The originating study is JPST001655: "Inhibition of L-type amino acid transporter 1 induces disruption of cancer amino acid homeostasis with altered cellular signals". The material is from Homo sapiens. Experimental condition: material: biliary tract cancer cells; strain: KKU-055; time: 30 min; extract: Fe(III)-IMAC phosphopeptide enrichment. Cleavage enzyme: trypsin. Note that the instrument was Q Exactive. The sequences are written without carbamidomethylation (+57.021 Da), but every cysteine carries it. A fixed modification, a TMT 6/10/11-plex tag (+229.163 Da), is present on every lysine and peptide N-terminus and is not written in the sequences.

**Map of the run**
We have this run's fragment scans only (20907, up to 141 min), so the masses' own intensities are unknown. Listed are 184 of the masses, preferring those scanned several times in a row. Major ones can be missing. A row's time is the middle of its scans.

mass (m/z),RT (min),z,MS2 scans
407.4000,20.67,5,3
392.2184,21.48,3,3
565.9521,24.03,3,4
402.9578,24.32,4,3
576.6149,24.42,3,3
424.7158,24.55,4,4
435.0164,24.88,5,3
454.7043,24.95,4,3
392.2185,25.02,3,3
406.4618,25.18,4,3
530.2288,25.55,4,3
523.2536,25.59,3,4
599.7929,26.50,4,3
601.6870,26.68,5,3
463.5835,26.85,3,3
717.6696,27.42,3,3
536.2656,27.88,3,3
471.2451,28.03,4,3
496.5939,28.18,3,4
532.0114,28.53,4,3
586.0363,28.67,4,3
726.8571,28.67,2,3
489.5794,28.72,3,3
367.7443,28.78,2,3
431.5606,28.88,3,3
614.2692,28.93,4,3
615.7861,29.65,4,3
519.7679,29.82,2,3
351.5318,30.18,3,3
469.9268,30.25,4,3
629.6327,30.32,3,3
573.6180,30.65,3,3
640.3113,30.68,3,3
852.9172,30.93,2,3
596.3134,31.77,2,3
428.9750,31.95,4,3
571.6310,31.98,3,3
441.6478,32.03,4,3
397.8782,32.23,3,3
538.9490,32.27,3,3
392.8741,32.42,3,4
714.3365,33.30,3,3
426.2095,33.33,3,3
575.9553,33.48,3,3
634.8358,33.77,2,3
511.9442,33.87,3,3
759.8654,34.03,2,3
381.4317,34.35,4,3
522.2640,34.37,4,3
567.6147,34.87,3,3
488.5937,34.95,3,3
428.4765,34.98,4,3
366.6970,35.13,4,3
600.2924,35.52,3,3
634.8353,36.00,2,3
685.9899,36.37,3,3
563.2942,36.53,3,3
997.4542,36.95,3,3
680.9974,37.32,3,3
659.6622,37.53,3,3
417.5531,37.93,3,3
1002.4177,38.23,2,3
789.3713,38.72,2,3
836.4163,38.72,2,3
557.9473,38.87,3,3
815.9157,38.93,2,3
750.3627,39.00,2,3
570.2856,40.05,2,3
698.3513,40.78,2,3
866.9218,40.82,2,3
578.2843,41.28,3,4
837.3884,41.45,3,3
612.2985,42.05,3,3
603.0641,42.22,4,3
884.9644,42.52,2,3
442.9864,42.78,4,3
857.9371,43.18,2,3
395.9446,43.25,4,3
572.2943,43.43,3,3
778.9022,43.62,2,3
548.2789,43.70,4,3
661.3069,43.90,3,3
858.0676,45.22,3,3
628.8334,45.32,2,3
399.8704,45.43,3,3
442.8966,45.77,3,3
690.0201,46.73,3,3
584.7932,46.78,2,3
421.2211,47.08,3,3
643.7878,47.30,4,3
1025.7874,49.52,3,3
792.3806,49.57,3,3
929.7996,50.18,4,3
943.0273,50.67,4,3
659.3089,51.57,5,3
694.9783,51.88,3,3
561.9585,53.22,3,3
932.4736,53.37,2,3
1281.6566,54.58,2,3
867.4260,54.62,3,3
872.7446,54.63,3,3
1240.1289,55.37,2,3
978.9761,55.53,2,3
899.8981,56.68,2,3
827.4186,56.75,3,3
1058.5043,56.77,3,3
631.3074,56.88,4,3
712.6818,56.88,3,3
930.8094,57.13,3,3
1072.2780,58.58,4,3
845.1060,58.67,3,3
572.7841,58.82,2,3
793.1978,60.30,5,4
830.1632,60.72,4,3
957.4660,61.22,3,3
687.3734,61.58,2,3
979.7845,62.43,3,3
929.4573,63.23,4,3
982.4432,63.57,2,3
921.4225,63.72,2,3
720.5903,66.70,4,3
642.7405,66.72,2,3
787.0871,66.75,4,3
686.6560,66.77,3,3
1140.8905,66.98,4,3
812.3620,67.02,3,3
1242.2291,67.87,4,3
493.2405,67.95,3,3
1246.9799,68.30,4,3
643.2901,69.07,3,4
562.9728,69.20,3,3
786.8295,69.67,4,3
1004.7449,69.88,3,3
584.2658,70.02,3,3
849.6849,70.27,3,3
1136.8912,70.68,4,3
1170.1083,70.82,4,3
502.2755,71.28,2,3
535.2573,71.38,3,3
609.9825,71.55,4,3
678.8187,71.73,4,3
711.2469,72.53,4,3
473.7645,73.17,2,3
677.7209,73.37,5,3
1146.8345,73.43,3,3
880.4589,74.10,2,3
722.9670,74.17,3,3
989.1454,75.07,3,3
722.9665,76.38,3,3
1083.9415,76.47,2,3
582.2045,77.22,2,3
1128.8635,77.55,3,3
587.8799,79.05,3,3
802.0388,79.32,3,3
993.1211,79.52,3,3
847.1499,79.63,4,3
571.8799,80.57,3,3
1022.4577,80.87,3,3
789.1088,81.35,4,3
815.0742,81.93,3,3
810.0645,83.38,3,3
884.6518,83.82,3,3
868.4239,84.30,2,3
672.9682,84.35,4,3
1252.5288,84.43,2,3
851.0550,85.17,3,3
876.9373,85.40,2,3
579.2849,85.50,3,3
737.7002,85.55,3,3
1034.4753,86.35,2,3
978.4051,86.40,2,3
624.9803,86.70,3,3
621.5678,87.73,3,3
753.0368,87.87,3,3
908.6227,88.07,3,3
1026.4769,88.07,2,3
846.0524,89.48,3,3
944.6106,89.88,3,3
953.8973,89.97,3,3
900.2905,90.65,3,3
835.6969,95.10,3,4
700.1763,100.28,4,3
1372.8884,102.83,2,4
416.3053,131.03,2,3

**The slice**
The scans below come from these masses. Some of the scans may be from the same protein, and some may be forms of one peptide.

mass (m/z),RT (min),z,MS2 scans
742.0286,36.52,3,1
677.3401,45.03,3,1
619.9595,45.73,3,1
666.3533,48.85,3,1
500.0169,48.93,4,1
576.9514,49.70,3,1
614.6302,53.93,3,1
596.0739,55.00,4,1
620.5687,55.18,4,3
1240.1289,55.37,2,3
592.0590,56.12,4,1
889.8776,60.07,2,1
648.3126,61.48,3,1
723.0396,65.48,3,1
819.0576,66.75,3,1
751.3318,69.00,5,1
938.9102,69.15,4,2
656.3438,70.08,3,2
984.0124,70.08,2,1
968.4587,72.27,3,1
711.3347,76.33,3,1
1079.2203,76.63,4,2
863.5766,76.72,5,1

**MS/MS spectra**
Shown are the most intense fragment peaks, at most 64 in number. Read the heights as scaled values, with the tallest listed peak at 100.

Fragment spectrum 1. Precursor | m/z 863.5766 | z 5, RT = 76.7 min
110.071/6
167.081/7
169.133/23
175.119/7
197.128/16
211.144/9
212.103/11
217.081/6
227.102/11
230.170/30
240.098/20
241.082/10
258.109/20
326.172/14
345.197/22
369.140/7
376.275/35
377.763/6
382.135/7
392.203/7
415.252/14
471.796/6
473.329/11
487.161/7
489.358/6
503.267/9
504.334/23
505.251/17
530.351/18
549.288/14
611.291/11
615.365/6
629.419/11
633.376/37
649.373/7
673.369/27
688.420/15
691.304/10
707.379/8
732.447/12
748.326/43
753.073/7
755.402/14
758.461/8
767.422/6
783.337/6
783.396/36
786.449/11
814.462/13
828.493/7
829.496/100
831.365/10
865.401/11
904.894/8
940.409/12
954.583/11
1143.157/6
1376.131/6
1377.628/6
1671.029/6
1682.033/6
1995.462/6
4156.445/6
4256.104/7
ID: N(+0.98)GFPHPEPDCNPS(+79.97)EAAS(+79.97)EESNSEIEQEIPVEQK
How sure: fairly confident, 90%
Next best: nothing close
Fragment ions: [(376.275, "y1"), (504.334, "y2"), (633.376, "y3"), (732.447, "y4"), (829.496, "y5"), (415.252, "y5^2"), (471.796, "y6^2"), (783.337, "y31^5"), (345.197, "b1"), (549.288, "b3"), (783.396, "b5"), (392.203, "b5^2"), (505.251, "b7^2"), (611.291, "b9^2"), (691.304, "b10^2"), (748.326, "b11^2"), (615.365, "y3-H2O"), (831.365, "b13-H3PO4^2"), (755.402, "a5"), (169.133, "internal PV-CO"), (197.128, "internal PV"), (211.144, "internal IP"), (212.103, "internal NP"), (217.081, "internal ES"), (227.102, "internal PE"), (240.098, "internal EQ-H2O"), (258.109, "internal EQ"), (326.172, "internal PVE"), (487.161, "internal PDCN"), (110.071, "immonium H"), (230.170, "whole tag")]

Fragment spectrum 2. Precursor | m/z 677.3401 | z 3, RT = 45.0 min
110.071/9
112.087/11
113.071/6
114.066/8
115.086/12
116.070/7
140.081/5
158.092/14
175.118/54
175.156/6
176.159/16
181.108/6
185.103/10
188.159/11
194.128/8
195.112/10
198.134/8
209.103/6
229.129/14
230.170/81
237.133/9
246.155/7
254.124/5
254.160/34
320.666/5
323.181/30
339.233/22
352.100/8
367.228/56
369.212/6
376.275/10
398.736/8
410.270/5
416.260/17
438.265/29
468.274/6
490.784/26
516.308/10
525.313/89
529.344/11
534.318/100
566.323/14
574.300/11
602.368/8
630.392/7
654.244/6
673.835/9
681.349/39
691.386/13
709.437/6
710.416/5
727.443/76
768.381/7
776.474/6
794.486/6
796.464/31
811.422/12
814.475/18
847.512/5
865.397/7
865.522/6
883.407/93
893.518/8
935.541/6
ID: HAQDSDPRS(+79.97)PTLGIAR
How sure: confident, 99%
Next best: nothing close
Fragment ions: [(175.118, "y1"), (246.155, "y2"), (416.260, "y4"), (529.344, "y5"), (630.392, "y6"), (727.443, "y7"), (574.300, "y10^2"), (367.228, "b1"), (438.265, "b2"), (566.323, "b3"), (681.349, "b4"), (768.381, "b5"), (883.407, "b6"), (158.092, "y1-NH3"), (229.129, "y2-NH3"), (709.437, "y7-H2O"), (710.416, "y7-NH3"), (796.464, "y8-H3PO4"), (398.736, "y8-H3PO4^2"), (525.313, "y10-H3PO4^2"), (865.397, "b6-H2O"), (339.233, "a1"), (410.270, "a2"), (254.160, "internal PR"), (369.212, "internal PTLG"), (110.071, "immonium H"), (112.087, "immonium R-NH3"), (230.170, "whole tag")]

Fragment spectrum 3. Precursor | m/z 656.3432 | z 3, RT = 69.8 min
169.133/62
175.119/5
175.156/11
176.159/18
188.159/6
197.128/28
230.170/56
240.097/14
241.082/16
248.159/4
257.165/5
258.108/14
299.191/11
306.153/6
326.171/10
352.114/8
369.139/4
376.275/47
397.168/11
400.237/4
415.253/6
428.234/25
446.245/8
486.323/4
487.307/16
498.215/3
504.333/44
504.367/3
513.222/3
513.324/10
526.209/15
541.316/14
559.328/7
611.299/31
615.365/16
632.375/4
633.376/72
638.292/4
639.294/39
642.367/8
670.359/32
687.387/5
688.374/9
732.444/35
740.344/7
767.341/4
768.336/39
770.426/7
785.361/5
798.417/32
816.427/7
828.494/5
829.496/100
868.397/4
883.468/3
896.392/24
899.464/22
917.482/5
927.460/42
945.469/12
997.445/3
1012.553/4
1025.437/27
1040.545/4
Compared with scan 1, the neutral mass is about 2346.84 Da lighter. The peaks in common include scan 1's y1, y2, y3, y4, y5 and y5^2.
ID: S(+79.97)EIEQEIPVEQK
How sure: confident, 99%
Next best: nothing close
Fragment ions: [(376.275, "y1"), (504.333, "y2"), (633.376, "y3"), (732.444, "y4"), (829.496, "y5"), (415.253, "y5^2"), (397.168, "b1"), (526.209, "b2"), (639.294, "b3"), (768.336, "b4"), (896.392, "b5"), (1025.437, "b6"), (486.323, "y2-H2O"), (487.307, "y2-NH3"), (615.365, "y3-H2O"), (428.234, "b2-H3PO4"), (541.316, "b3-H3PO4"), (670.359, "b4-H3PO4"), (798.417, "b5-H3PO4"), (927.460, "b6-H3PO4"), (1040.545, "b7-H3PO4"), (498.215, "a2"), (611.299, "a3"), (740.344, "a4"), (868.397, "a5"), (997.445, "a6"), (169.133, "internal PV-CO"), (197.128, "internal PV"), (240.097, "internal EQ-H2O"), (258.108, "internal EQ"), (326.171, "internal PVE"), (230.170, "whole tag")]

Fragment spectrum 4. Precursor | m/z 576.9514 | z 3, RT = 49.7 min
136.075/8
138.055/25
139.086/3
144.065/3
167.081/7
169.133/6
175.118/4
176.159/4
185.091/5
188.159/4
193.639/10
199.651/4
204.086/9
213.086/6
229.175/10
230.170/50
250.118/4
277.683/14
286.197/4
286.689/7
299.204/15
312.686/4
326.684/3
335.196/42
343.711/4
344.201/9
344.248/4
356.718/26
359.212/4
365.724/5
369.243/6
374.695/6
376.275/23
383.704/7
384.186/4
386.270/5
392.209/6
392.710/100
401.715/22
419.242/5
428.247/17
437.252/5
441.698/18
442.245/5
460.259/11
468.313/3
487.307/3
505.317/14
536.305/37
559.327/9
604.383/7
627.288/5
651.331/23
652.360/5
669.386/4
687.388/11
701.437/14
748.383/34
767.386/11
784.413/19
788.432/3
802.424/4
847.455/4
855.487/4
ID: RVS(+79.97)DDVPDCK
How sure: confident, 99%
Next best: nothing close
Fragment ions: [(376.275, "y1"), (536.305, "y2"), (651.331, "y3"), (748.383, "y4"), (374.695, "y4^2"), (847.455, "y5"), (386.270, "b1"), (193.639, "b1^2"), (384.186, "b4^2"), (441.698, "b5^2"), (468.313, "b2-NH3"), (277.683, "b3-H3PO4^2"), (669.386, "b4-H3PO4"), (335.196, "b4-H3PO4^2"), (784.413, "b5-H3PO4"), (392.710, "b5-H3PO4^2"), (442.245, "b6-H3PO4^2"), (185.091, "internal PD-CO"), (213.086, "internal PD"), (230.170, "whole tag")]

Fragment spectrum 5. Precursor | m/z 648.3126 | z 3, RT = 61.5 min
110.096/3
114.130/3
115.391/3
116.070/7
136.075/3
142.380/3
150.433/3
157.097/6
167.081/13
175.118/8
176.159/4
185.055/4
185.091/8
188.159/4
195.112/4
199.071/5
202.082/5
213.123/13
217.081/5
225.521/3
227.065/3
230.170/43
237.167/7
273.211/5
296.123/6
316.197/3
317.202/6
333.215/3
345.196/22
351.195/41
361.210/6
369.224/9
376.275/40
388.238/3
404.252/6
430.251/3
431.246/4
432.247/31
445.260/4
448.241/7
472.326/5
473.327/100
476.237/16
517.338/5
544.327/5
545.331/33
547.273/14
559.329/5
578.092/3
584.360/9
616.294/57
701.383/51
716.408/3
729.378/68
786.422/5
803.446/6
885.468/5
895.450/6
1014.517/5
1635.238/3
ID: DMAS(+79.97)LPSESNEPK
How sure: confident, 98%
Next best: nothing close
Fragment ions: [(376.275, "y1"), (473.327, "y2"), (237.167, "y2^2"), (716.408, "y4"), (803.446, "y5"), (345.196, "b1"), (476.237, "b2"), (547.273, "b3"), (584.360, "y3-H2O"), (786.422, "y5-NH3"), (616.294, "b4-H3PO4"), (729.378, "b5-H3PO4"), (317.202, "a1"), (448.241, "a2"), (157.097, "internal PS-CO"), (167.081, "internal PS-H2O"), (185.091, "internal PS"), (199.071, "internal SE-H2O"), (202.082, "internal SN"), (217.081, "internal SE"), (230.170, "whole tag")]

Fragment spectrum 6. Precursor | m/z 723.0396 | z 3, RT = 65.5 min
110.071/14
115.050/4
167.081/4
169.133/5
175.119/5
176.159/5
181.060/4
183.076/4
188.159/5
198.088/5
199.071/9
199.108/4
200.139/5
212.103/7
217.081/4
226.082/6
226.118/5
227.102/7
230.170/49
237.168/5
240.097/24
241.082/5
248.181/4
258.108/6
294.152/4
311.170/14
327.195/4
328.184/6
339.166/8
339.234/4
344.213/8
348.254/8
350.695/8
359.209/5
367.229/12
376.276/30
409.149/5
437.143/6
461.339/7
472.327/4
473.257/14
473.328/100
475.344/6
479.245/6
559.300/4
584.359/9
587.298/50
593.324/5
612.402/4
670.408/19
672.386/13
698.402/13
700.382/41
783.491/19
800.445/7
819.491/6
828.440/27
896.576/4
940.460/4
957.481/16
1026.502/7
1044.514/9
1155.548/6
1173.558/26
ID: NENLQESEILS(+79.97)QPK
How sure: confident, 99%
Next best: nothing close
Fragment ions: [(376.276, "y1"), (473.328, "y2"), (237.168, "y2^2"), (344.213, "b1"), (473.257, "b2"), (587.298, "b3"), (700.382, "b4"), (828.440, "b5"), (957.481, "b6"), (1044.514, "b7"), (1173.558, "b8"), (584.359, "y3-NH3"), (670.408, "y4-H3PO4"), (783.491, "y5-H3PO4"), (896.576, "y6-H3PO4"), (940.460, "b6-NH3"), (1026.502, "b7-H2O"), (1155.548, "b8-H2O"), (559.300, "a3"), (672.386, "a4"), (800.445, "a5"), (199.071, "internal ES-H2O"), (217.081, "internal ES"), (226.118, "internal QP"), (240.097, "internal QE-H2O"), (258.108, "internal QE"), (409.149, "internal LS(+79.97)Q"), (230.170, "whole tag")]

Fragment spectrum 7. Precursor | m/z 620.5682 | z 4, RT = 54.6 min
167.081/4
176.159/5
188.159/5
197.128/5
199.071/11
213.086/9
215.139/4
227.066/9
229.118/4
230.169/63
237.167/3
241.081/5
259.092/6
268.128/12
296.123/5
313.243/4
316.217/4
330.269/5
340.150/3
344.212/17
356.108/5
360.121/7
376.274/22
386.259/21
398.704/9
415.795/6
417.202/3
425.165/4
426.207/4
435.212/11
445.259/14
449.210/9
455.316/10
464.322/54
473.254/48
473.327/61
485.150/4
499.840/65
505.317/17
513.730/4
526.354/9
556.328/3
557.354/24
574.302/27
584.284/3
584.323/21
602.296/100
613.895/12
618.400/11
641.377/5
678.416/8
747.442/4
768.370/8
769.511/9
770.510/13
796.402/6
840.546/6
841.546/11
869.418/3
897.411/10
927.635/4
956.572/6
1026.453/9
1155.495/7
ID: NEEPS(+79.97)EEEIDAPKPK
How sure: confident, 99%
Next best: nothing close
Fragment ions: [(376.274, "y1"), (473.327, "y2"), (237.167, "y2^2"), (415.795, "y3^2"), (927.635, "y4"), (464.322, "y4^2"), (499.840, "y5^2"), (557.354, "y6^2"), (613.895, "y7^2"), (678.416, "y8^2"), (344.212, "b1"), (473.254, "b2"), (602.296, "b3"), (455.316, "y2-H2O"), (584.284, "b3-H2O"), (768.370, "b5-H3PO4"), (897.411, "b6-H3PO4"), (1026.453, "b7-H3PO4"), (1155.495, "b8-H3PO4"), (316.217, "a1"), (445.259, "a2"), (574.302, "a3"), (229.118, "internal ID"), (241.081, "internal EE-H2O"), (259.092, "internal EE"), (526.354, "internal APK"), (641.377, "internal DAPK"), (230.169, "whole tag")]

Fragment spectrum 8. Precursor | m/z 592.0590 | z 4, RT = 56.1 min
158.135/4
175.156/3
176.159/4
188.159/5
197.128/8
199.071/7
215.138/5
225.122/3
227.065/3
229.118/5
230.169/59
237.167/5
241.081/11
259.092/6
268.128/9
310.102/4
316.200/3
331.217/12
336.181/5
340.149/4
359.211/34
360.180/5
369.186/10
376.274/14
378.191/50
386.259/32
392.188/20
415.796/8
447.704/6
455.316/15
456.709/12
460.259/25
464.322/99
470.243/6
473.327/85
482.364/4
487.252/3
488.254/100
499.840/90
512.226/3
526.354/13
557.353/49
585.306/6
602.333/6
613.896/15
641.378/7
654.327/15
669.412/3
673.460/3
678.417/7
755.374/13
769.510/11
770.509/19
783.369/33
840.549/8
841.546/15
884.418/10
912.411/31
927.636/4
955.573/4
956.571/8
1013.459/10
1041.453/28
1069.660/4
Relative to scan 7, the neutral mass is about 114.04 Da lighter. Recurring here: scan 7's y2^2, y3^2, y4, y4^2, y5^2, y6^2, y7^2 and y8^2. Moved by the same mass: scan 7's b2 to 359.211 (b1 here), b3 to 488.254 (b2 here).
ID: EEPS(+79.97)EEEIDAPKPK
How sure: confident, 99%
Next best: nothing close
Fragment ions: [(376.274, "y1"), (473.327, "y2"), (237.167, "y2^2"), (415.796, "y3^2"), (927.636, "y4"), (464.322, "y4^2"), (499.840, "y5^2"), (557.353, "y6^2"), (613.896, "y7^2"), (678.417, "y8^2"), (359.211, "b1"), (488.254, "b2"), (585.306, "b3"), (455.316, "y2-H2O"), (669.412, "y8-H2O^2"), (470.243, "b2-H2O"), (654.327, "b4-H3PO4"), (783.369, "b5-H3PO4"), (912.411, "b6-H3PO4"), (1041.453, "b7-H3PO4"), (331.217, "a1"), (460.259, "a2"), (229.118, "internal ID"), (241.081, "internal EE-H2O"), (259.092, "internal EE"), (526.354, "internal APK"), (641.378, "internal DAPK"), (230.169, "whole tag")]

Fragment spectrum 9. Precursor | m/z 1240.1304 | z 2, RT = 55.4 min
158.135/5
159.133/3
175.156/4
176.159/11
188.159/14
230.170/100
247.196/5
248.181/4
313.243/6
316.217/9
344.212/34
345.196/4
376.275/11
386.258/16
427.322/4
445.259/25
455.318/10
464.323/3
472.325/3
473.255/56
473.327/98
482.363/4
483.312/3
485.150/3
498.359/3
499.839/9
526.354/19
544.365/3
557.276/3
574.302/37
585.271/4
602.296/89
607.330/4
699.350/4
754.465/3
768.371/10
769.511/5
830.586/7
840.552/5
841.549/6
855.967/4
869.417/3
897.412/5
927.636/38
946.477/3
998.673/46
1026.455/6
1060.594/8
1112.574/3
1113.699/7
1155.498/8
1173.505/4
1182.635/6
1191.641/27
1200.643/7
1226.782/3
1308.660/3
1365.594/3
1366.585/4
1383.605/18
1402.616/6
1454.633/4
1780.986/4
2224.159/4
Same neutral mass as scan 7, in a different charge state. The peaks in common include scan 7's b1, b2, b3, y1, y2 and y4.
ID: NEEPS(+79.97)EEEIDAPKPK
How sure: confident, 99%
Next best: nothing close
Fragment ions: [(376.275, "y1"), (473.327, "y2"), (830.586, "y3"), (927.636, "y4"), (998.673, "y5"), (1113.699, "y6"), (1226.782, "y7"), (344.212, "b1"), (473.255, "b2"), (602.296, "b3"), (699.350, "b4"), (455.318, "y2-H2O"), (585.271, "b3-NH3"), (768.371, "b5-H3PO4"), (897.412, "b6-H3PO4"), (1026.455, "b7-H3PO4"), (1155.498, "b8-H3PO4"), (1383.605, "b10-H3PO4"), (1454.633, "b11-H3PO4"), (316.217, "a1"), (445.259, "a2"), (574.302, "a3"), (526.354, "internal APK"), (230.170, "whole tag")]

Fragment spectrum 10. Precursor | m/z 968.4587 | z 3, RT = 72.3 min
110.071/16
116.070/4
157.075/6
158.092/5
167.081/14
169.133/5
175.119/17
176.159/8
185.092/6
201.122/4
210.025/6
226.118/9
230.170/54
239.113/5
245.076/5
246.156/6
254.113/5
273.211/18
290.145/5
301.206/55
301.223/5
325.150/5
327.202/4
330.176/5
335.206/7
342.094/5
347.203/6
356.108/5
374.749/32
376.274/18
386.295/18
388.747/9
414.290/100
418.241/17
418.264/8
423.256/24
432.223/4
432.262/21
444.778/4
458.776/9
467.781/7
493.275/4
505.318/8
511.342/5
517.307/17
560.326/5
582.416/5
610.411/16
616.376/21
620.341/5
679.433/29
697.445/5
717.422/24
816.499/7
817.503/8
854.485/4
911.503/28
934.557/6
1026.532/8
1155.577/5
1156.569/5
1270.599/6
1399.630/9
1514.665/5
ID: AIPVSPS(+79.97)AVEEDEDEDGHTVVATAR
How sure: tentative, 55%
Next best: AIPVS(+79.97)PSAVEEDEDEDGHTVVATAR (tentative, 45%)
Positional isomers that this scan does not fully resolve.
Fragment ions for the first candidate: [(175.119, "y1"), (246.156, "y2"), (347.203, "y3"), (418.241, "y4"), (517.307, "y5"), (616.376, "y6"), (717.422, "y7"), (854.485, "y8"), (911.503, "y9"), (1026.532, "y10"), (1155.577, "y11"), (1270.599, "y12"), (1399.630, "y13"), (1514.665, "y14"), (301.206, "b1"), (414.290, "b2"), (511.342, "b3"), (610.411, "b4"), (697.445, "b5"), (158.092, "y1-NH3"), (330.176, "y3-NH3"), (679.433, "b5-H2O"), (934.557, "b8-H3PO4"), (273.211, "a1"), (386.295, "a2"), (582.416, "a4"), (167.081, "internal SP-H2O"), (185.092, "internal SP"), (201.122, "internal TV"), (239.113, "internal HT"), (245.076, "internal ED"), (110.071, "immonium H"), (230.170, "whole tag")]

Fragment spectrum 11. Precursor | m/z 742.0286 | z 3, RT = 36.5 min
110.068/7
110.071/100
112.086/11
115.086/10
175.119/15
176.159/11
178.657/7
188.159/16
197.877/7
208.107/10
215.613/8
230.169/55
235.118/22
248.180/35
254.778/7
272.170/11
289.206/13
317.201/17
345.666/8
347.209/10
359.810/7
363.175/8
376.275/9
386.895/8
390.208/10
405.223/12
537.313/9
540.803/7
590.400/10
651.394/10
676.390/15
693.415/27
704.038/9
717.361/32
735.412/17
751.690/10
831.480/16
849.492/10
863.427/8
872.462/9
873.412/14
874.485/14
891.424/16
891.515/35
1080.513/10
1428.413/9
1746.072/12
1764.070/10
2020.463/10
ID: SPSSESS(+79.97)PQHPTPPARPR
How sure: tentative, 60%
Next best: SPSSES(+79.97)SPQHPTPPARPR (doubtful, 25%)
Positional isomers that this scan does not fully resolve.
Fragment ions for the first candidate: [(175.119, "y1"), (272.170, "y2"), (693.415, "y6"), (347.209, "y6^2"), (891.515, "y8"), (317.201, "b1"), (717.361, "b5"), (676.390, "y6-NH3"), (874.485, "y8-NH3"), (873.412, "b7-H3PO4"), (289.206, "a1"), (235.118, "internal HP"), (363.175, "internal PQH"), (110.071, "immonium H"), (112.086, "immonium R-NH3"), (230.169, "whole tag")]

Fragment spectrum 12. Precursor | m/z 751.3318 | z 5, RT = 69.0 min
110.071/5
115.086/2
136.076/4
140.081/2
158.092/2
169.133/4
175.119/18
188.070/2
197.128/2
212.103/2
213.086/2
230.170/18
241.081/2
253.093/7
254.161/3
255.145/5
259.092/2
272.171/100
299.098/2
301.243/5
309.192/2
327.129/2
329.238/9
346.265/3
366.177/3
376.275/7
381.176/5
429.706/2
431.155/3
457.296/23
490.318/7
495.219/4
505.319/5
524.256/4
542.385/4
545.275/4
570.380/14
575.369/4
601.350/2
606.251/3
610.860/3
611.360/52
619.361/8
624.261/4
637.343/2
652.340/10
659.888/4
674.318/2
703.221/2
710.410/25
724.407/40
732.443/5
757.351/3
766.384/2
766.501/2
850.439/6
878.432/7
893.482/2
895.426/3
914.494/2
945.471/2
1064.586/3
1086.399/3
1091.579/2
ID: VQIPVSRPDPEPVS(+79.97)DNEEDSY(+79.97)DEEIHDPR
How sure: tentative, 50%
Next best: VQIPVSRPDPEPVS(+79.97)DNEEDS(+79.97)YDEEIHDPR (doubtful, 35%); VQIPVSRPDPEPVSDNEEDS(+79.97)Y(+79.97)DEEIHDPR (doubtful, 10%)
Positional isomers that this scan does not fully resolve.
Fragment ions for the first candidate: [(175.119, "y1"), (272.171, "y2"), (524.256, "y4"), (637.343, "y5"), (766.384, "y6"), (895.426, "y7"), (329.238, "b1"), (457.296, "b2"), (570.380, "b3"), (766.501, "b5"), (505.319, "b7^2"), (611.360, "b9^2"), (659.888, "b10^2"), (724.407, "b11^2"), (158.092, "y1-NH3"), (254.161, "y2-H2O"), (255.145, "y2-NH3"), (914.494, "b15-H3PO4^2"), (301.243, "a1"), (542.385, "a3"), (169.133, "internal PV-CO"), (197.128, "internal PV"), (213.086, "internal PD"), (241.081, "internal EE-H2O"), (253.093, "internal HD"), (259.092, "internal EE"), (366.177, "internal IHD"), (495.219, "internal EIHD"), (652.340, "internal PVSRPD"), (110.071, "immonium H"), (136.076, "immonium Y"), (230.170, "whole tag")]

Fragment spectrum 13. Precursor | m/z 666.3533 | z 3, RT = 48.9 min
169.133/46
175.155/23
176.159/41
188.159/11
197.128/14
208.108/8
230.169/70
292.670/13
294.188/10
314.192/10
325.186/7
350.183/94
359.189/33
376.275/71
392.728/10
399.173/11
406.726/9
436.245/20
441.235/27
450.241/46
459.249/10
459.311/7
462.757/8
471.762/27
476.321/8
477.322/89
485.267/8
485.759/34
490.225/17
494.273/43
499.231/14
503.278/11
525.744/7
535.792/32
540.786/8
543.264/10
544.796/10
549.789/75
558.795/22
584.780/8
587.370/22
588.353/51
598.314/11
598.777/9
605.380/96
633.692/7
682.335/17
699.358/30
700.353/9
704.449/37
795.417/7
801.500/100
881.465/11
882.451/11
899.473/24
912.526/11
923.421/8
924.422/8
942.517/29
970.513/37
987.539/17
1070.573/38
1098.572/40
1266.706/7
ID: S(+79.97)REDLSAQPVQTK
How sure: confident, 99%
Next best: nothing close
Fragment ions: [(376.275, "y1"), (477.322, "y2"), (605.380, "y3"), (704.449, "y4"), (801.500, "y5"), (399.173, "b4^2"), (499.231, "b6^2"), (598.777, "b8^2"), (459.311, "y2-H2O"), (587.370, "y3-H2O"), (588.353, "y3-NH3"), (294.188, "y3-H2O^2"), (912.526, "y6-NH3"), (292.670, "b3-H3PO4^2"), (699.358, "b4-H3PO4"), (350.183, "b4-H3PO4^2"), (406.726, "b5-H3PO4^2"), (899.473, "b6-H3PO4"), (450.241, "b6-H3PO4^2"), (490.225, "b6-H2O^2"), (970.513, "b7-H3PO4"), (485.759, "b7-H3PO4^2"), (525.744, "b7-H2O^2"), (1098.572, "b8-H3PO4"), (549.789, "b8-H3PO4^2"), (598.314, "b9-H3PO4^2"), (633.692, "parent-H3PO4^3"), (169.133, "internal PV-CO"), (197.128, "internal PV"), (325.186, "internal QPV"), (230.169, "whole tag")]

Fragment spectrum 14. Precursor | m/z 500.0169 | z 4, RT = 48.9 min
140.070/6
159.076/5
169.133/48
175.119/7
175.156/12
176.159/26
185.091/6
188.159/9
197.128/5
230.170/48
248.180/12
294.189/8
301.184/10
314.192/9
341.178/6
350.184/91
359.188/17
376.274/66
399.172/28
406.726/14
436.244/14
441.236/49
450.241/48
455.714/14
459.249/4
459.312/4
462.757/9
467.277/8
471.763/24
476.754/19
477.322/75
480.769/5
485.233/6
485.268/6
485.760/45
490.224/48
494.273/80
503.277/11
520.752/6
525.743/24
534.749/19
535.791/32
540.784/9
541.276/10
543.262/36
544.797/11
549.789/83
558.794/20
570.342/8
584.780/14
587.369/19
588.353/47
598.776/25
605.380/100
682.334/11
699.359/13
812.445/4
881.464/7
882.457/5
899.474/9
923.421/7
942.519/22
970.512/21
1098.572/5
The same neutral mass as scan 13, in a different charge state and at about the same time. Recurring here: that scan's b4^2, b8^2, y1, y2 and y3.
ID: S(+79.97)REDLSAQPVQTK
How sure: confident, 99%
Next best: nothing close
Fragment ions: [(376.274, "y1"), (477.322, "y2"), (605.380, "y3"), (399.172, "b4^2"), (455.714, "b5^2"), (534.749, "b7^2"), (598.776, "b8^2"), (459.312, "y2-H2O"), (587.369, "y3-H2O"), (588.353, "y3-NH3"), (294.189, "y3-H2O^2"), (699.359, "b4-H3PO4"), (350.184, "b4-H3PO4^2"), (812.445, "b5-H3PO4"), (406.726, "b5-H3PO4^2"), (899.474, "b6-H3PO4"), (450.241, "b6-H3PO4^2"), (490.224, "b6-H2O^2"), (970.512, "b7-H3PO4"), (485.760, "b7-H3PO4^2"), (525.743, "b7-H2O^2"), (1098.572, "b8-H3PO4"), (549.789, "b8-H3PO4^2"), (159.076, "internal SA"), (169.133, "internal PV-CO"), (197.128, "internal PV"), (230.170, "whole tag")]

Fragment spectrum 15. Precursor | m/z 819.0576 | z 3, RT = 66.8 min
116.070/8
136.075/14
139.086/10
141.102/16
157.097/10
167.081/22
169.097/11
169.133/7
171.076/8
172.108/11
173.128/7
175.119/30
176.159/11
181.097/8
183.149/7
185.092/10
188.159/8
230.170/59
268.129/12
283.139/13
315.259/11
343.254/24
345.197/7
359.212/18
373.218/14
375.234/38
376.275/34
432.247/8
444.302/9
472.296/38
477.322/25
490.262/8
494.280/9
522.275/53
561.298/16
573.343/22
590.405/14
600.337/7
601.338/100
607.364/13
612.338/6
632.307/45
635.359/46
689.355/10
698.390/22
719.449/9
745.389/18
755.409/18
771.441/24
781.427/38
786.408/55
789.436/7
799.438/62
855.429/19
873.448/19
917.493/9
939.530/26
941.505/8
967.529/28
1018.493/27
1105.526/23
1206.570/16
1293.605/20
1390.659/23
ID: LEEPTPAPSTSYS(+79.97)PQADSLR
How sure: fairly confident, 95%
Next best: LEEPTPAPSTS(+79.97)YSPQADSLR (doubtful, 5%)
Positional isomers that this scan does not fully resolve.
Fragment ions for the first candidate: [(175.119, "y1"), (375.234, "y3"), (490.262, "y4"), (561.298, "y5"), (689.355, "y6"), (786.408, "y7"), (343.254, "b1"), (472.296, "b2"), (601.338, "b3"), (698.390, "b4"), (799.438, "b5"), (967.529, "b7"), (855.429, "y8-H3PO4"), (1018.493, "y9-H3PO4"), (1105.526, "y10-H3PO4"), (1206.570, "y11-H3PO4"), (1293.605, "y12-H3PO4"), (1390.659, "y13-H3PO4"), (781.427, "b5-H2O"), (315.259, "a1"), (444.302, "a2"), (573.343, "a3"), (771.441, "a5"), (939.530, "a7"), (141.102, "internal PA-CO"), (157.097, "internal PS-CO"), (167.081, "internal PS-H2O"), (169.097, "internal PA"), (185.092, "internal PS"), (136.075, "immonium Y"), (230.170, "whole tag")]

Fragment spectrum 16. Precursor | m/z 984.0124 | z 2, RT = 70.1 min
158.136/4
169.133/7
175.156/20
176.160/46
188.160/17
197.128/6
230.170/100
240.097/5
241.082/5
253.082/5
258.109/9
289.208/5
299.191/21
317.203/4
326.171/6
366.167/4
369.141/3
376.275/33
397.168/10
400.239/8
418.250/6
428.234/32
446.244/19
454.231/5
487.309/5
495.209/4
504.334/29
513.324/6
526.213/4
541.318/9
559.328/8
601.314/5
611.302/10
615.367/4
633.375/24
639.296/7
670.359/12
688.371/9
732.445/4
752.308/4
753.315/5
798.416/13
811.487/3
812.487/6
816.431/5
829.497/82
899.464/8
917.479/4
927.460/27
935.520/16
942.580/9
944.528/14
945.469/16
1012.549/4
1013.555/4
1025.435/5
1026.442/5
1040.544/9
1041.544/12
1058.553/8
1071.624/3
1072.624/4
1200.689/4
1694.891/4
The same neutral mass as scan 3, in a different charge state and at about the same time. Shared peaks include that scan's b2, b3, b6, y1, y2, y3, y4 and y5.
ID: S(+79.97)EIEQEIPVEQK
How sure: confident, 99%
Next best: nothing close
Fragment ions: [(376.275, "y1"), (504.334, "y2"), (633.375, "y3"), (732.445, "y4"), (829.497, "y5"), (942.580, "y6"), (1071.624, "y7"), (397.168, "b1"), (526.213, "b2"), (639.296, "b3"), (1025.435, "b6"), (487.309, "y2-NH3"), (615.367, "y3-H2O"), (811.487, "y5-H2O"), (428.234, "b2-H3PO4"), (541.318, "b3-H3PO4"), (670.359, "b4-H3PO4"), (798.416, "b5-H3PO4"), (927.460, "b6-H3PO4"), (1040.544, "b7-H3PO4"), (611.302, "a3"), (169.133, "internal PV-CO"), (197.128, "internal PV"), (240.097, "internal EQ-H2O"), (258.109, "internal EQ"), (326.171, "internal PVE"), (454.231, "internal PVEQ"), (230.170, "whole tag"), (1026.442, "b6 iso1"), (1072.624, "y7 iso1")]

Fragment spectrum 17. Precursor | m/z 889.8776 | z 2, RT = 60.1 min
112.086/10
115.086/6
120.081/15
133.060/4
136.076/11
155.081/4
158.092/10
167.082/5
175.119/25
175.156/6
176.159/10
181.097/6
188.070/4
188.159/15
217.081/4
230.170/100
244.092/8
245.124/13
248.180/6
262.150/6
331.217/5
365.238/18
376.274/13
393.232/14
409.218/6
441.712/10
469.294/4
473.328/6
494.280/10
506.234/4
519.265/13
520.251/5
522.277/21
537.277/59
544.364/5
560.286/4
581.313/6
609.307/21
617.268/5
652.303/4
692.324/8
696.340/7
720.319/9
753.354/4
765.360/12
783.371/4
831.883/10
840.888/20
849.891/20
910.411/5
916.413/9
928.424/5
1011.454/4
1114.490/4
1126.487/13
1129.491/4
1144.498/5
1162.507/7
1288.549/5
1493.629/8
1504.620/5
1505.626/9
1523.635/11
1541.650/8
ID: YESSS(+79.97)YTDQFSR
How sure: fairly confident, 90%
Next best: nothing close
Fragment ions: [(175.119, "y1"), (262.150, "y2"), (409.218, "y3"), (537.277, "y4"), (652.303, "y5"), (753.354, "y6"), (916.413, "y7"), (393.232, "b1"), (522.277, "b2"), (609.307, "b3"), (696.340, "b4"), (158.092, "y1-NH3"), (245.124, "y2-NH3"), (519.265, "y4-H2O"), (520.251, "y4-NH3"), (1288.549, "y11-H3PO4"), (765.360, "b5-H3PO4"), (928.424, "b6-H3PO4"), (1144.498, "b8-H3PO4"), (365.238, "a1"), (494.280, "a2"), (581.313, "a3"), (840.888, "parent-H3PO4^2"), (217.081, "internal ES"), (244.092, "internal DQ"), (112.086, "immonium R-NH3"), (120.081, "immonium F"), (136.076, "immonium Y"), (230.170, "whole tag")]

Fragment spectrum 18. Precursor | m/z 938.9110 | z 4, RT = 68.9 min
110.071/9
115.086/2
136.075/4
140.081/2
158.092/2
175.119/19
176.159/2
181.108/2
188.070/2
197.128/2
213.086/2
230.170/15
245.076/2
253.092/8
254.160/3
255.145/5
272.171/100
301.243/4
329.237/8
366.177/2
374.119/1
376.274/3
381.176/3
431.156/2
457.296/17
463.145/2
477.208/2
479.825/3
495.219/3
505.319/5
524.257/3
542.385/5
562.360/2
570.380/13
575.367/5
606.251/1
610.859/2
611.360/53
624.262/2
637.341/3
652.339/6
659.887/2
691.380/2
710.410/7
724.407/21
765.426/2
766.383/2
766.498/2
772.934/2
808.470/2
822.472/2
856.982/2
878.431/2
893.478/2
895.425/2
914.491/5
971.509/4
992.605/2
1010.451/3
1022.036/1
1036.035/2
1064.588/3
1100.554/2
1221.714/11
ID: VQIPVSRPDPEPVS(+79.97)DNEEDSY(+79.97)DEEIHDPR
How sure: leaning, 75%
Next best: VQIPVSRPDPEPVS(+79.97)DNEEDS(+79.97)YDEEIHDPR (doubtful, 25%)
Positional isomers that this scan does not fully resolve.
Fragment ions for the first candidate: [(175.119, "y1"), (272.171, "y2"), (524.257, "y4"), (637.341, "y5"), (766.383, "y6"), (895.425, "y7"), (1010.451, "y8"), (329.237, "b1"), (457.296, "b2"), (570.380, "b3"), (766.498, "b5"), (505.319, "b7^2"), (1221.714, "b9"), (611.360, "b9^2"), (659.887, "b10^2"), (724.407, "b11^2"), (772.934, "b12^2"), (822.472, "b13^2"), (158.092, "y1-NH3"), (254.160, "y2-H2O"), (255.145, "y2-NH3"), (992.605, "b7-NH3"), (856.982, "b14-H3PO4^2"), (914.491, "b15-H3PO4^2"), (971.509, "b16-H3PO4^2"), (1036.035, "b17-H3PO4^2"), (1100.554, "b18-H3PO4^2"), (301.243, "a1"), (542.385, "a3"), (197.128, "internal PV"), (213.086, "internal PD"), (245.076, "internal ED"), (253.092, "internal HD"), (366.177, "internal IHD"), (374.119, "internal EED"), (495.219, "internal EIHD"), (652.339, "internal PVSRPD"), (110.071, "immonium H"), (136.075, "immonium Y"), (230.170, "whole tag")]

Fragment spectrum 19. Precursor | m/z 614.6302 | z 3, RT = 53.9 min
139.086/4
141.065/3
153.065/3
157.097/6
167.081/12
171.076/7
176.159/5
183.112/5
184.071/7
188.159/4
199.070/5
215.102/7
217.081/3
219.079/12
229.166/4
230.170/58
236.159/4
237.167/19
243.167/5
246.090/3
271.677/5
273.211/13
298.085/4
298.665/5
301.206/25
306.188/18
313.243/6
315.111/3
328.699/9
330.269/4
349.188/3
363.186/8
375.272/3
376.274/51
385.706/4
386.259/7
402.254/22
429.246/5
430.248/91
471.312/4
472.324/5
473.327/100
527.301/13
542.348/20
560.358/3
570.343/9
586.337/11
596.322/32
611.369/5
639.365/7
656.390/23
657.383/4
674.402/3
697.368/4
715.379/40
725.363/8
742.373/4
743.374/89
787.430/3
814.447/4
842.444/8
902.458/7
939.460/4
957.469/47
ID: AEPSEVDMNS(+79.97)PK
How sure: confident, 99%
Next best: nothing close
Fragment ions: [(376.274, "y1"), (473.327, "y2"), (237.167, "y2^2"), (301.206, "b1"), (430.248, "b2"), (527.301, "b3"), (743.374, "b5"), (842.444, "b6"), (957.469, "b7"), (542.348, "y3-H3PO4"), (271.677, "y3-H3PO4^2"), (656.390, "y4-H3PO4"), (328.699, "y4-H3PO4^2"), (787.430, "y5-H3PO4"), (902.458, "y6-H3PO4"), (596.322, "b4-H2O"), (725.363, "b5-H2O"), (939.460, "b7-H2O"), (273.211, "a1"), (402.254, "a2"), (715.379, "a5"), (814.447, "a6"), (199.070, "internal SE-H2O"), (215.102, "internal VD"), (217.081, "internal SE"), (246.090, "internal MN"), (230.170, "whole tag")]

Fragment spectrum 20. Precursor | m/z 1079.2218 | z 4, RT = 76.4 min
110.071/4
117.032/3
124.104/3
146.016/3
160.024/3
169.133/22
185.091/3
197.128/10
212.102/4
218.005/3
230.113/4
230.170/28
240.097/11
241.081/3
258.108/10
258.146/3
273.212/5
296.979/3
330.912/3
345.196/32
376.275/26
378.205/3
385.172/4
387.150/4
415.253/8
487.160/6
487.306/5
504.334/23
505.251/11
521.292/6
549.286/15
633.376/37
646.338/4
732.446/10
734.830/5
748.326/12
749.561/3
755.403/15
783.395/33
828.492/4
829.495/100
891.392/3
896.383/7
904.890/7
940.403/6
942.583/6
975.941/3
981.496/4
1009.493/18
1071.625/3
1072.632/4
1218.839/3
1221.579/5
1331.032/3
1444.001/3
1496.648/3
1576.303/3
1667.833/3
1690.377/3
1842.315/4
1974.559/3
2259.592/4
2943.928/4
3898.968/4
Same neutral mass as scan 1, at another charge and at about the same time. The peaks in common include scan 1's b7^2, b11^2, y1, y2, y3, y4, y5 and y5^2.
ID: N(+0.98)GFPHPEPDCNPS(+79.97)EAAS(+79.97)EESNSEIEQEIPVEQK
How sure: fairly confident, 90%
Next best: nothing close
Fragment ions: [(376.275, "y1"), (504.334, "y2"), (633.376, "y3"), (732.446, "y4"), (829.495, "y5"), (415.253, "y5^2"), (942.583, "y6"), (1071.625, "y7"), (345.196, "b1"), (549.286, "b3"), (646.338, "b4"), (783.395, "b5"), (1009.493, "b7"), (505.251, "b7^2"), (1221.579, "b9"), (748.326, "b11^2"), (487.306, "y2-NH3"), (521.292, "a3"), (755.403, "a5"), (981.496, "a7"), (169.133, "internal PV-CO"), (197.128, "internal PV"), (212.102, "internal NP"), (230.113, "internal EQ-CO"), (240.097, "internal EQ-H2O"), (258.108, "internal EQ"), (387.150, "internal EQE"), (487.160, "internal PDCN"), (110.071, "immonium H"), (230.170, "whole tag"), (1072.632, "y7 iso1")]

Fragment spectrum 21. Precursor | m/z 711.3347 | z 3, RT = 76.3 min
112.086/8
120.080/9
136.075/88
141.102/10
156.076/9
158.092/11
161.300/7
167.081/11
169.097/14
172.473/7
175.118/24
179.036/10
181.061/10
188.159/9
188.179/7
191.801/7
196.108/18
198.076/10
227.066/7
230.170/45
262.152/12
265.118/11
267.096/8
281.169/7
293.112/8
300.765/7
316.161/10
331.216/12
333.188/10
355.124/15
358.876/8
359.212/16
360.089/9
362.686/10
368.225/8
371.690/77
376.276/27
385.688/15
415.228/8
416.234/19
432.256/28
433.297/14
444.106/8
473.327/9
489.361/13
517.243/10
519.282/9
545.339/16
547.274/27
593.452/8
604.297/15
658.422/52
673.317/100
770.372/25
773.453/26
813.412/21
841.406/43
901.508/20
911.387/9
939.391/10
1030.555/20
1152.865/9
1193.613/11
ID: EGMGS(+79.97)PAYEQDLIVASR
How sure: confident, 99%
Next best: nothing close
Fragment ions: [(175.118, "y1"), (262.152, "y2"), (333.188, "y3"), (432.256, "y4"), (545.339, "y5"), (658.422, "y6"), (773.453, "y7"), (901.508, "y8"), (1030.555, "y9"), (1193.613, "y10"), (359.212, "b1"), (416.234, "b2"), (547.274, "b3"), (604.297, "b4"), (939.391, "b7"), (158.092, "y1-NH3"), (316.161, "y3-NH3"), (415.228, "y4-NH3"), (673.317, "b5-H3PO4"), (770.372, "b6-H3PO4"), (841.406, "b7-H3PO4"), (331.216, "a1"), (519.282, "a3"), (911.387, "a7"), (141.102, "internal PA-CO"), (169.097, "internal PA"), (265.118, "internal YE-CO"), (293.112, "internal YE"), (112.086, "immonium R-NH3"), (136.075, "immonium Y"), (230.170, "whole tag")]

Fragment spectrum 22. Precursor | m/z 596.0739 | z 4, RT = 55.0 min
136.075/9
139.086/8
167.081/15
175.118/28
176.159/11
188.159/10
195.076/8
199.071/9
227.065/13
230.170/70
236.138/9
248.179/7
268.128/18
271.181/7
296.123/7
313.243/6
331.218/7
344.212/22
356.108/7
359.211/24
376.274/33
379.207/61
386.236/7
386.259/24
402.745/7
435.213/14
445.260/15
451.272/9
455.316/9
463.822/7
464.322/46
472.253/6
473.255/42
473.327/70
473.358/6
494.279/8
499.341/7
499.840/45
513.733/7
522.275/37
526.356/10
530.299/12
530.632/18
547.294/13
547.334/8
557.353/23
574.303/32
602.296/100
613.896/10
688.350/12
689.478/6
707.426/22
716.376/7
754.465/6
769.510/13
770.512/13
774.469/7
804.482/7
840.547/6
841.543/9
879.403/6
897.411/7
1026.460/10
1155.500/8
Relative to scan 7, this peptide measures about 97.98 Da lighter. Shared peaks include that scan's b2, b3, y1, y2, y4^2, y5^2, y6^2 and y7^2.
ID: NEEPS(-18.01)EEEIDAPKPK
How sure: leaning, 80%
Next best: NEEPSE(-18.01)EEIDAPKPK (doubtful, 5%)
Positional isomers that this scan does not fully resolve.
Fragment ions for the first candidate: [(376.274, "y1"), (473.327, "y2"), (464.322, "y4^2"), (499.840, "y5^2"), (557.353, "y6^2"), (613.896, "y7^2"), (344.212, "b1"), (473.255, "b2"), (602.296, "b3"), (897.411, "b6"), (1026.460, "b7"), (1155.500, "b8"), (455.316, "y2-H2O"), (879.403, "b6-H2O"), (445.260, "a2"), (574.303, "a3"), (139.086, "internal PS(-18.01)-CO"), (167.081, "internal PS(-18.01)"), (199.071, "internal S(-18.01)E"), (296.123, "internal EPS(-18.01)"), (526.356, "internal APK"), (230.170, "whole tag")]

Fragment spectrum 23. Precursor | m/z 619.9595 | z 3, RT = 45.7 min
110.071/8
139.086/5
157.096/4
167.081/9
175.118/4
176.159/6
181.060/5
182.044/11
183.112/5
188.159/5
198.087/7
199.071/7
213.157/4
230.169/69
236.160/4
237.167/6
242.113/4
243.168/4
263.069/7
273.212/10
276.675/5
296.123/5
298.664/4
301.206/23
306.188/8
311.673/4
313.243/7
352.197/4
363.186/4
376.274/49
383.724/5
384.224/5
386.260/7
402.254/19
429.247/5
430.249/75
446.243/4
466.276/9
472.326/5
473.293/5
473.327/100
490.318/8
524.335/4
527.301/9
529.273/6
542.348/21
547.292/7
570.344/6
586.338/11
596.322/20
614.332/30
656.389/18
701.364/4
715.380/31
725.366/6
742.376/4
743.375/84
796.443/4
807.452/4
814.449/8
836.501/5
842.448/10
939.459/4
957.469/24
Relative to scan 19, this peptide measures about 15.99 Da heavier. Recurring here: that scan's b2, b3, b5, b6, b7, y1, y2 and y2^2.
ID: AEPSEVDM(+15.99)NS(+79.97)PK
How sure: confident, 99%
Next best: nothing close
Fragment ions: [(376.274, "y1"), (473.327, "y2"), (237.167, "y2^2"), (301.206, "b1"), (430.249, "b2"), (527.301, "b3"), (614.332, "b4"), (743.375, "b5"), (842.448, "b6"), (957.469, "b7"), (542.348, "y3-H3PO4"), (656.389, "y4-H3PO4"), (596.322, "b4-H2O"), (725.366, "b5-H2O"), (939.459, "b7-H2O"), (273.212, "a1"), (402.254, "a2"), (586.338, "a4"), (715.380, "a5"), (814.449, "a6"), (263.069, "internal DM(+15.99)"), (230.169, "whole tag")]

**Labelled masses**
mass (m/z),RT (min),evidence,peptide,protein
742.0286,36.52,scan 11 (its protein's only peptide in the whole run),SPSSESS(+79.97)PQHPTPPARPR (uncertain),"MAP2K7, if the peptide is right (rests on one peptide)"
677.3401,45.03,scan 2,HAQDSDPRS(+79.97)PTLGIAR,CDCA3
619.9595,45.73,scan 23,AEPSEVDM(+15.99)NS(+79.97)PK,DDX21
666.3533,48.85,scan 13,S(+79.97)REDLSAQPVQTK,TJP1
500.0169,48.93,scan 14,S(+79.97)REDLSAQPVQTK,TJP1
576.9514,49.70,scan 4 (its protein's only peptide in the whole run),RVS(+79.97)DDVPDCK,INTS9 (rests on one peptide)
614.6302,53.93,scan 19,AEPSEVDMNS(+79.97)PK,DDX21
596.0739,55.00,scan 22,NEEPS(-18.01)EEEIDAPKPK (site uncertain),DDX21
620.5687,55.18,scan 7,NEEPS(+79.97)EEEIDAPKPK,DDX21
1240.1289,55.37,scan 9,NEEPS(+79.97)EEEIDAPKPK,DDX21
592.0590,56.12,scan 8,EEPS(+79.97)EEEIDAPKPK,DDX21
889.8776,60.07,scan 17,YESSS(+79.97)YTDQFSR,TJP1
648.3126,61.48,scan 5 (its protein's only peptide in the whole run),DMAS(+79.97)LPSESNEPK,SEC23IP (rests on one peptide)
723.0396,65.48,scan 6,NENLQESEILS(+79.97)QPK,PALB2
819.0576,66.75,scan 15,LEEPTPAPSTSYS(+79.97)PQADSLR (site uncertain),TJP1
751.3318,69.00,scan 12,VQIPVSRPDPEPVS(+79.97)DNEEDSY(+79.97)DEEIHDPR (site uncertain),TJP1
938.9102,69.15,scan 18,VQIPVSRPDPEPVS(+79.97)DNEEDSY(+79.97)DEEIHDPR (site uncertain),TJP1
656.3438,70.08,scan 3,S(+79.97)EIEQEIPVEQK,DDX21
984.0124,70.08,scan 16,S(+79.97)EIEQEIPVEQK,DDX21
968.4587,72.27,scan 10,AIPVSPS(+79.97)AVEEDEDEDGHTVVATAR (site uncertain),TJP1
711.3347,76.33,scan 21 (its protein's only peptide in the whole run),EGMGS(+79.97)PAYEQDLIVASR,HYLS1 (rests on one peptide)
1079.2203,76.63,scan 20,N(+0.98)GFPHPEPDCNPS(+79.97)EAAS(+79.97)EESNSEIEQEIPVEQK,DDX21
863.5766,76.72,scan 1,N(+0.98)GFPHPEPDCNPS(+79.97)EAAS(+79.97)EESNSEIEQEIPVEQK,DDX21

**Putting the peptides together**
- Scans 1, 3, 7, 8, 9, 16, 19, 20, 22 and 23: 5 peptides of Nucleolar RNA helicase 2 (DDX21, Q9NR30). These scans cover residues 62-73, 117-131 and 152-184 of its 783 residues.
- Scans 10, 12, 13, 14, 15, 17 and 18: 5 peptides of Tight junction protein 1 (TJP1, Q07157). These scans cover residues 112-140, 617-629, 956-975, 1061-1072 and 1613-1637 of its 1748 residues.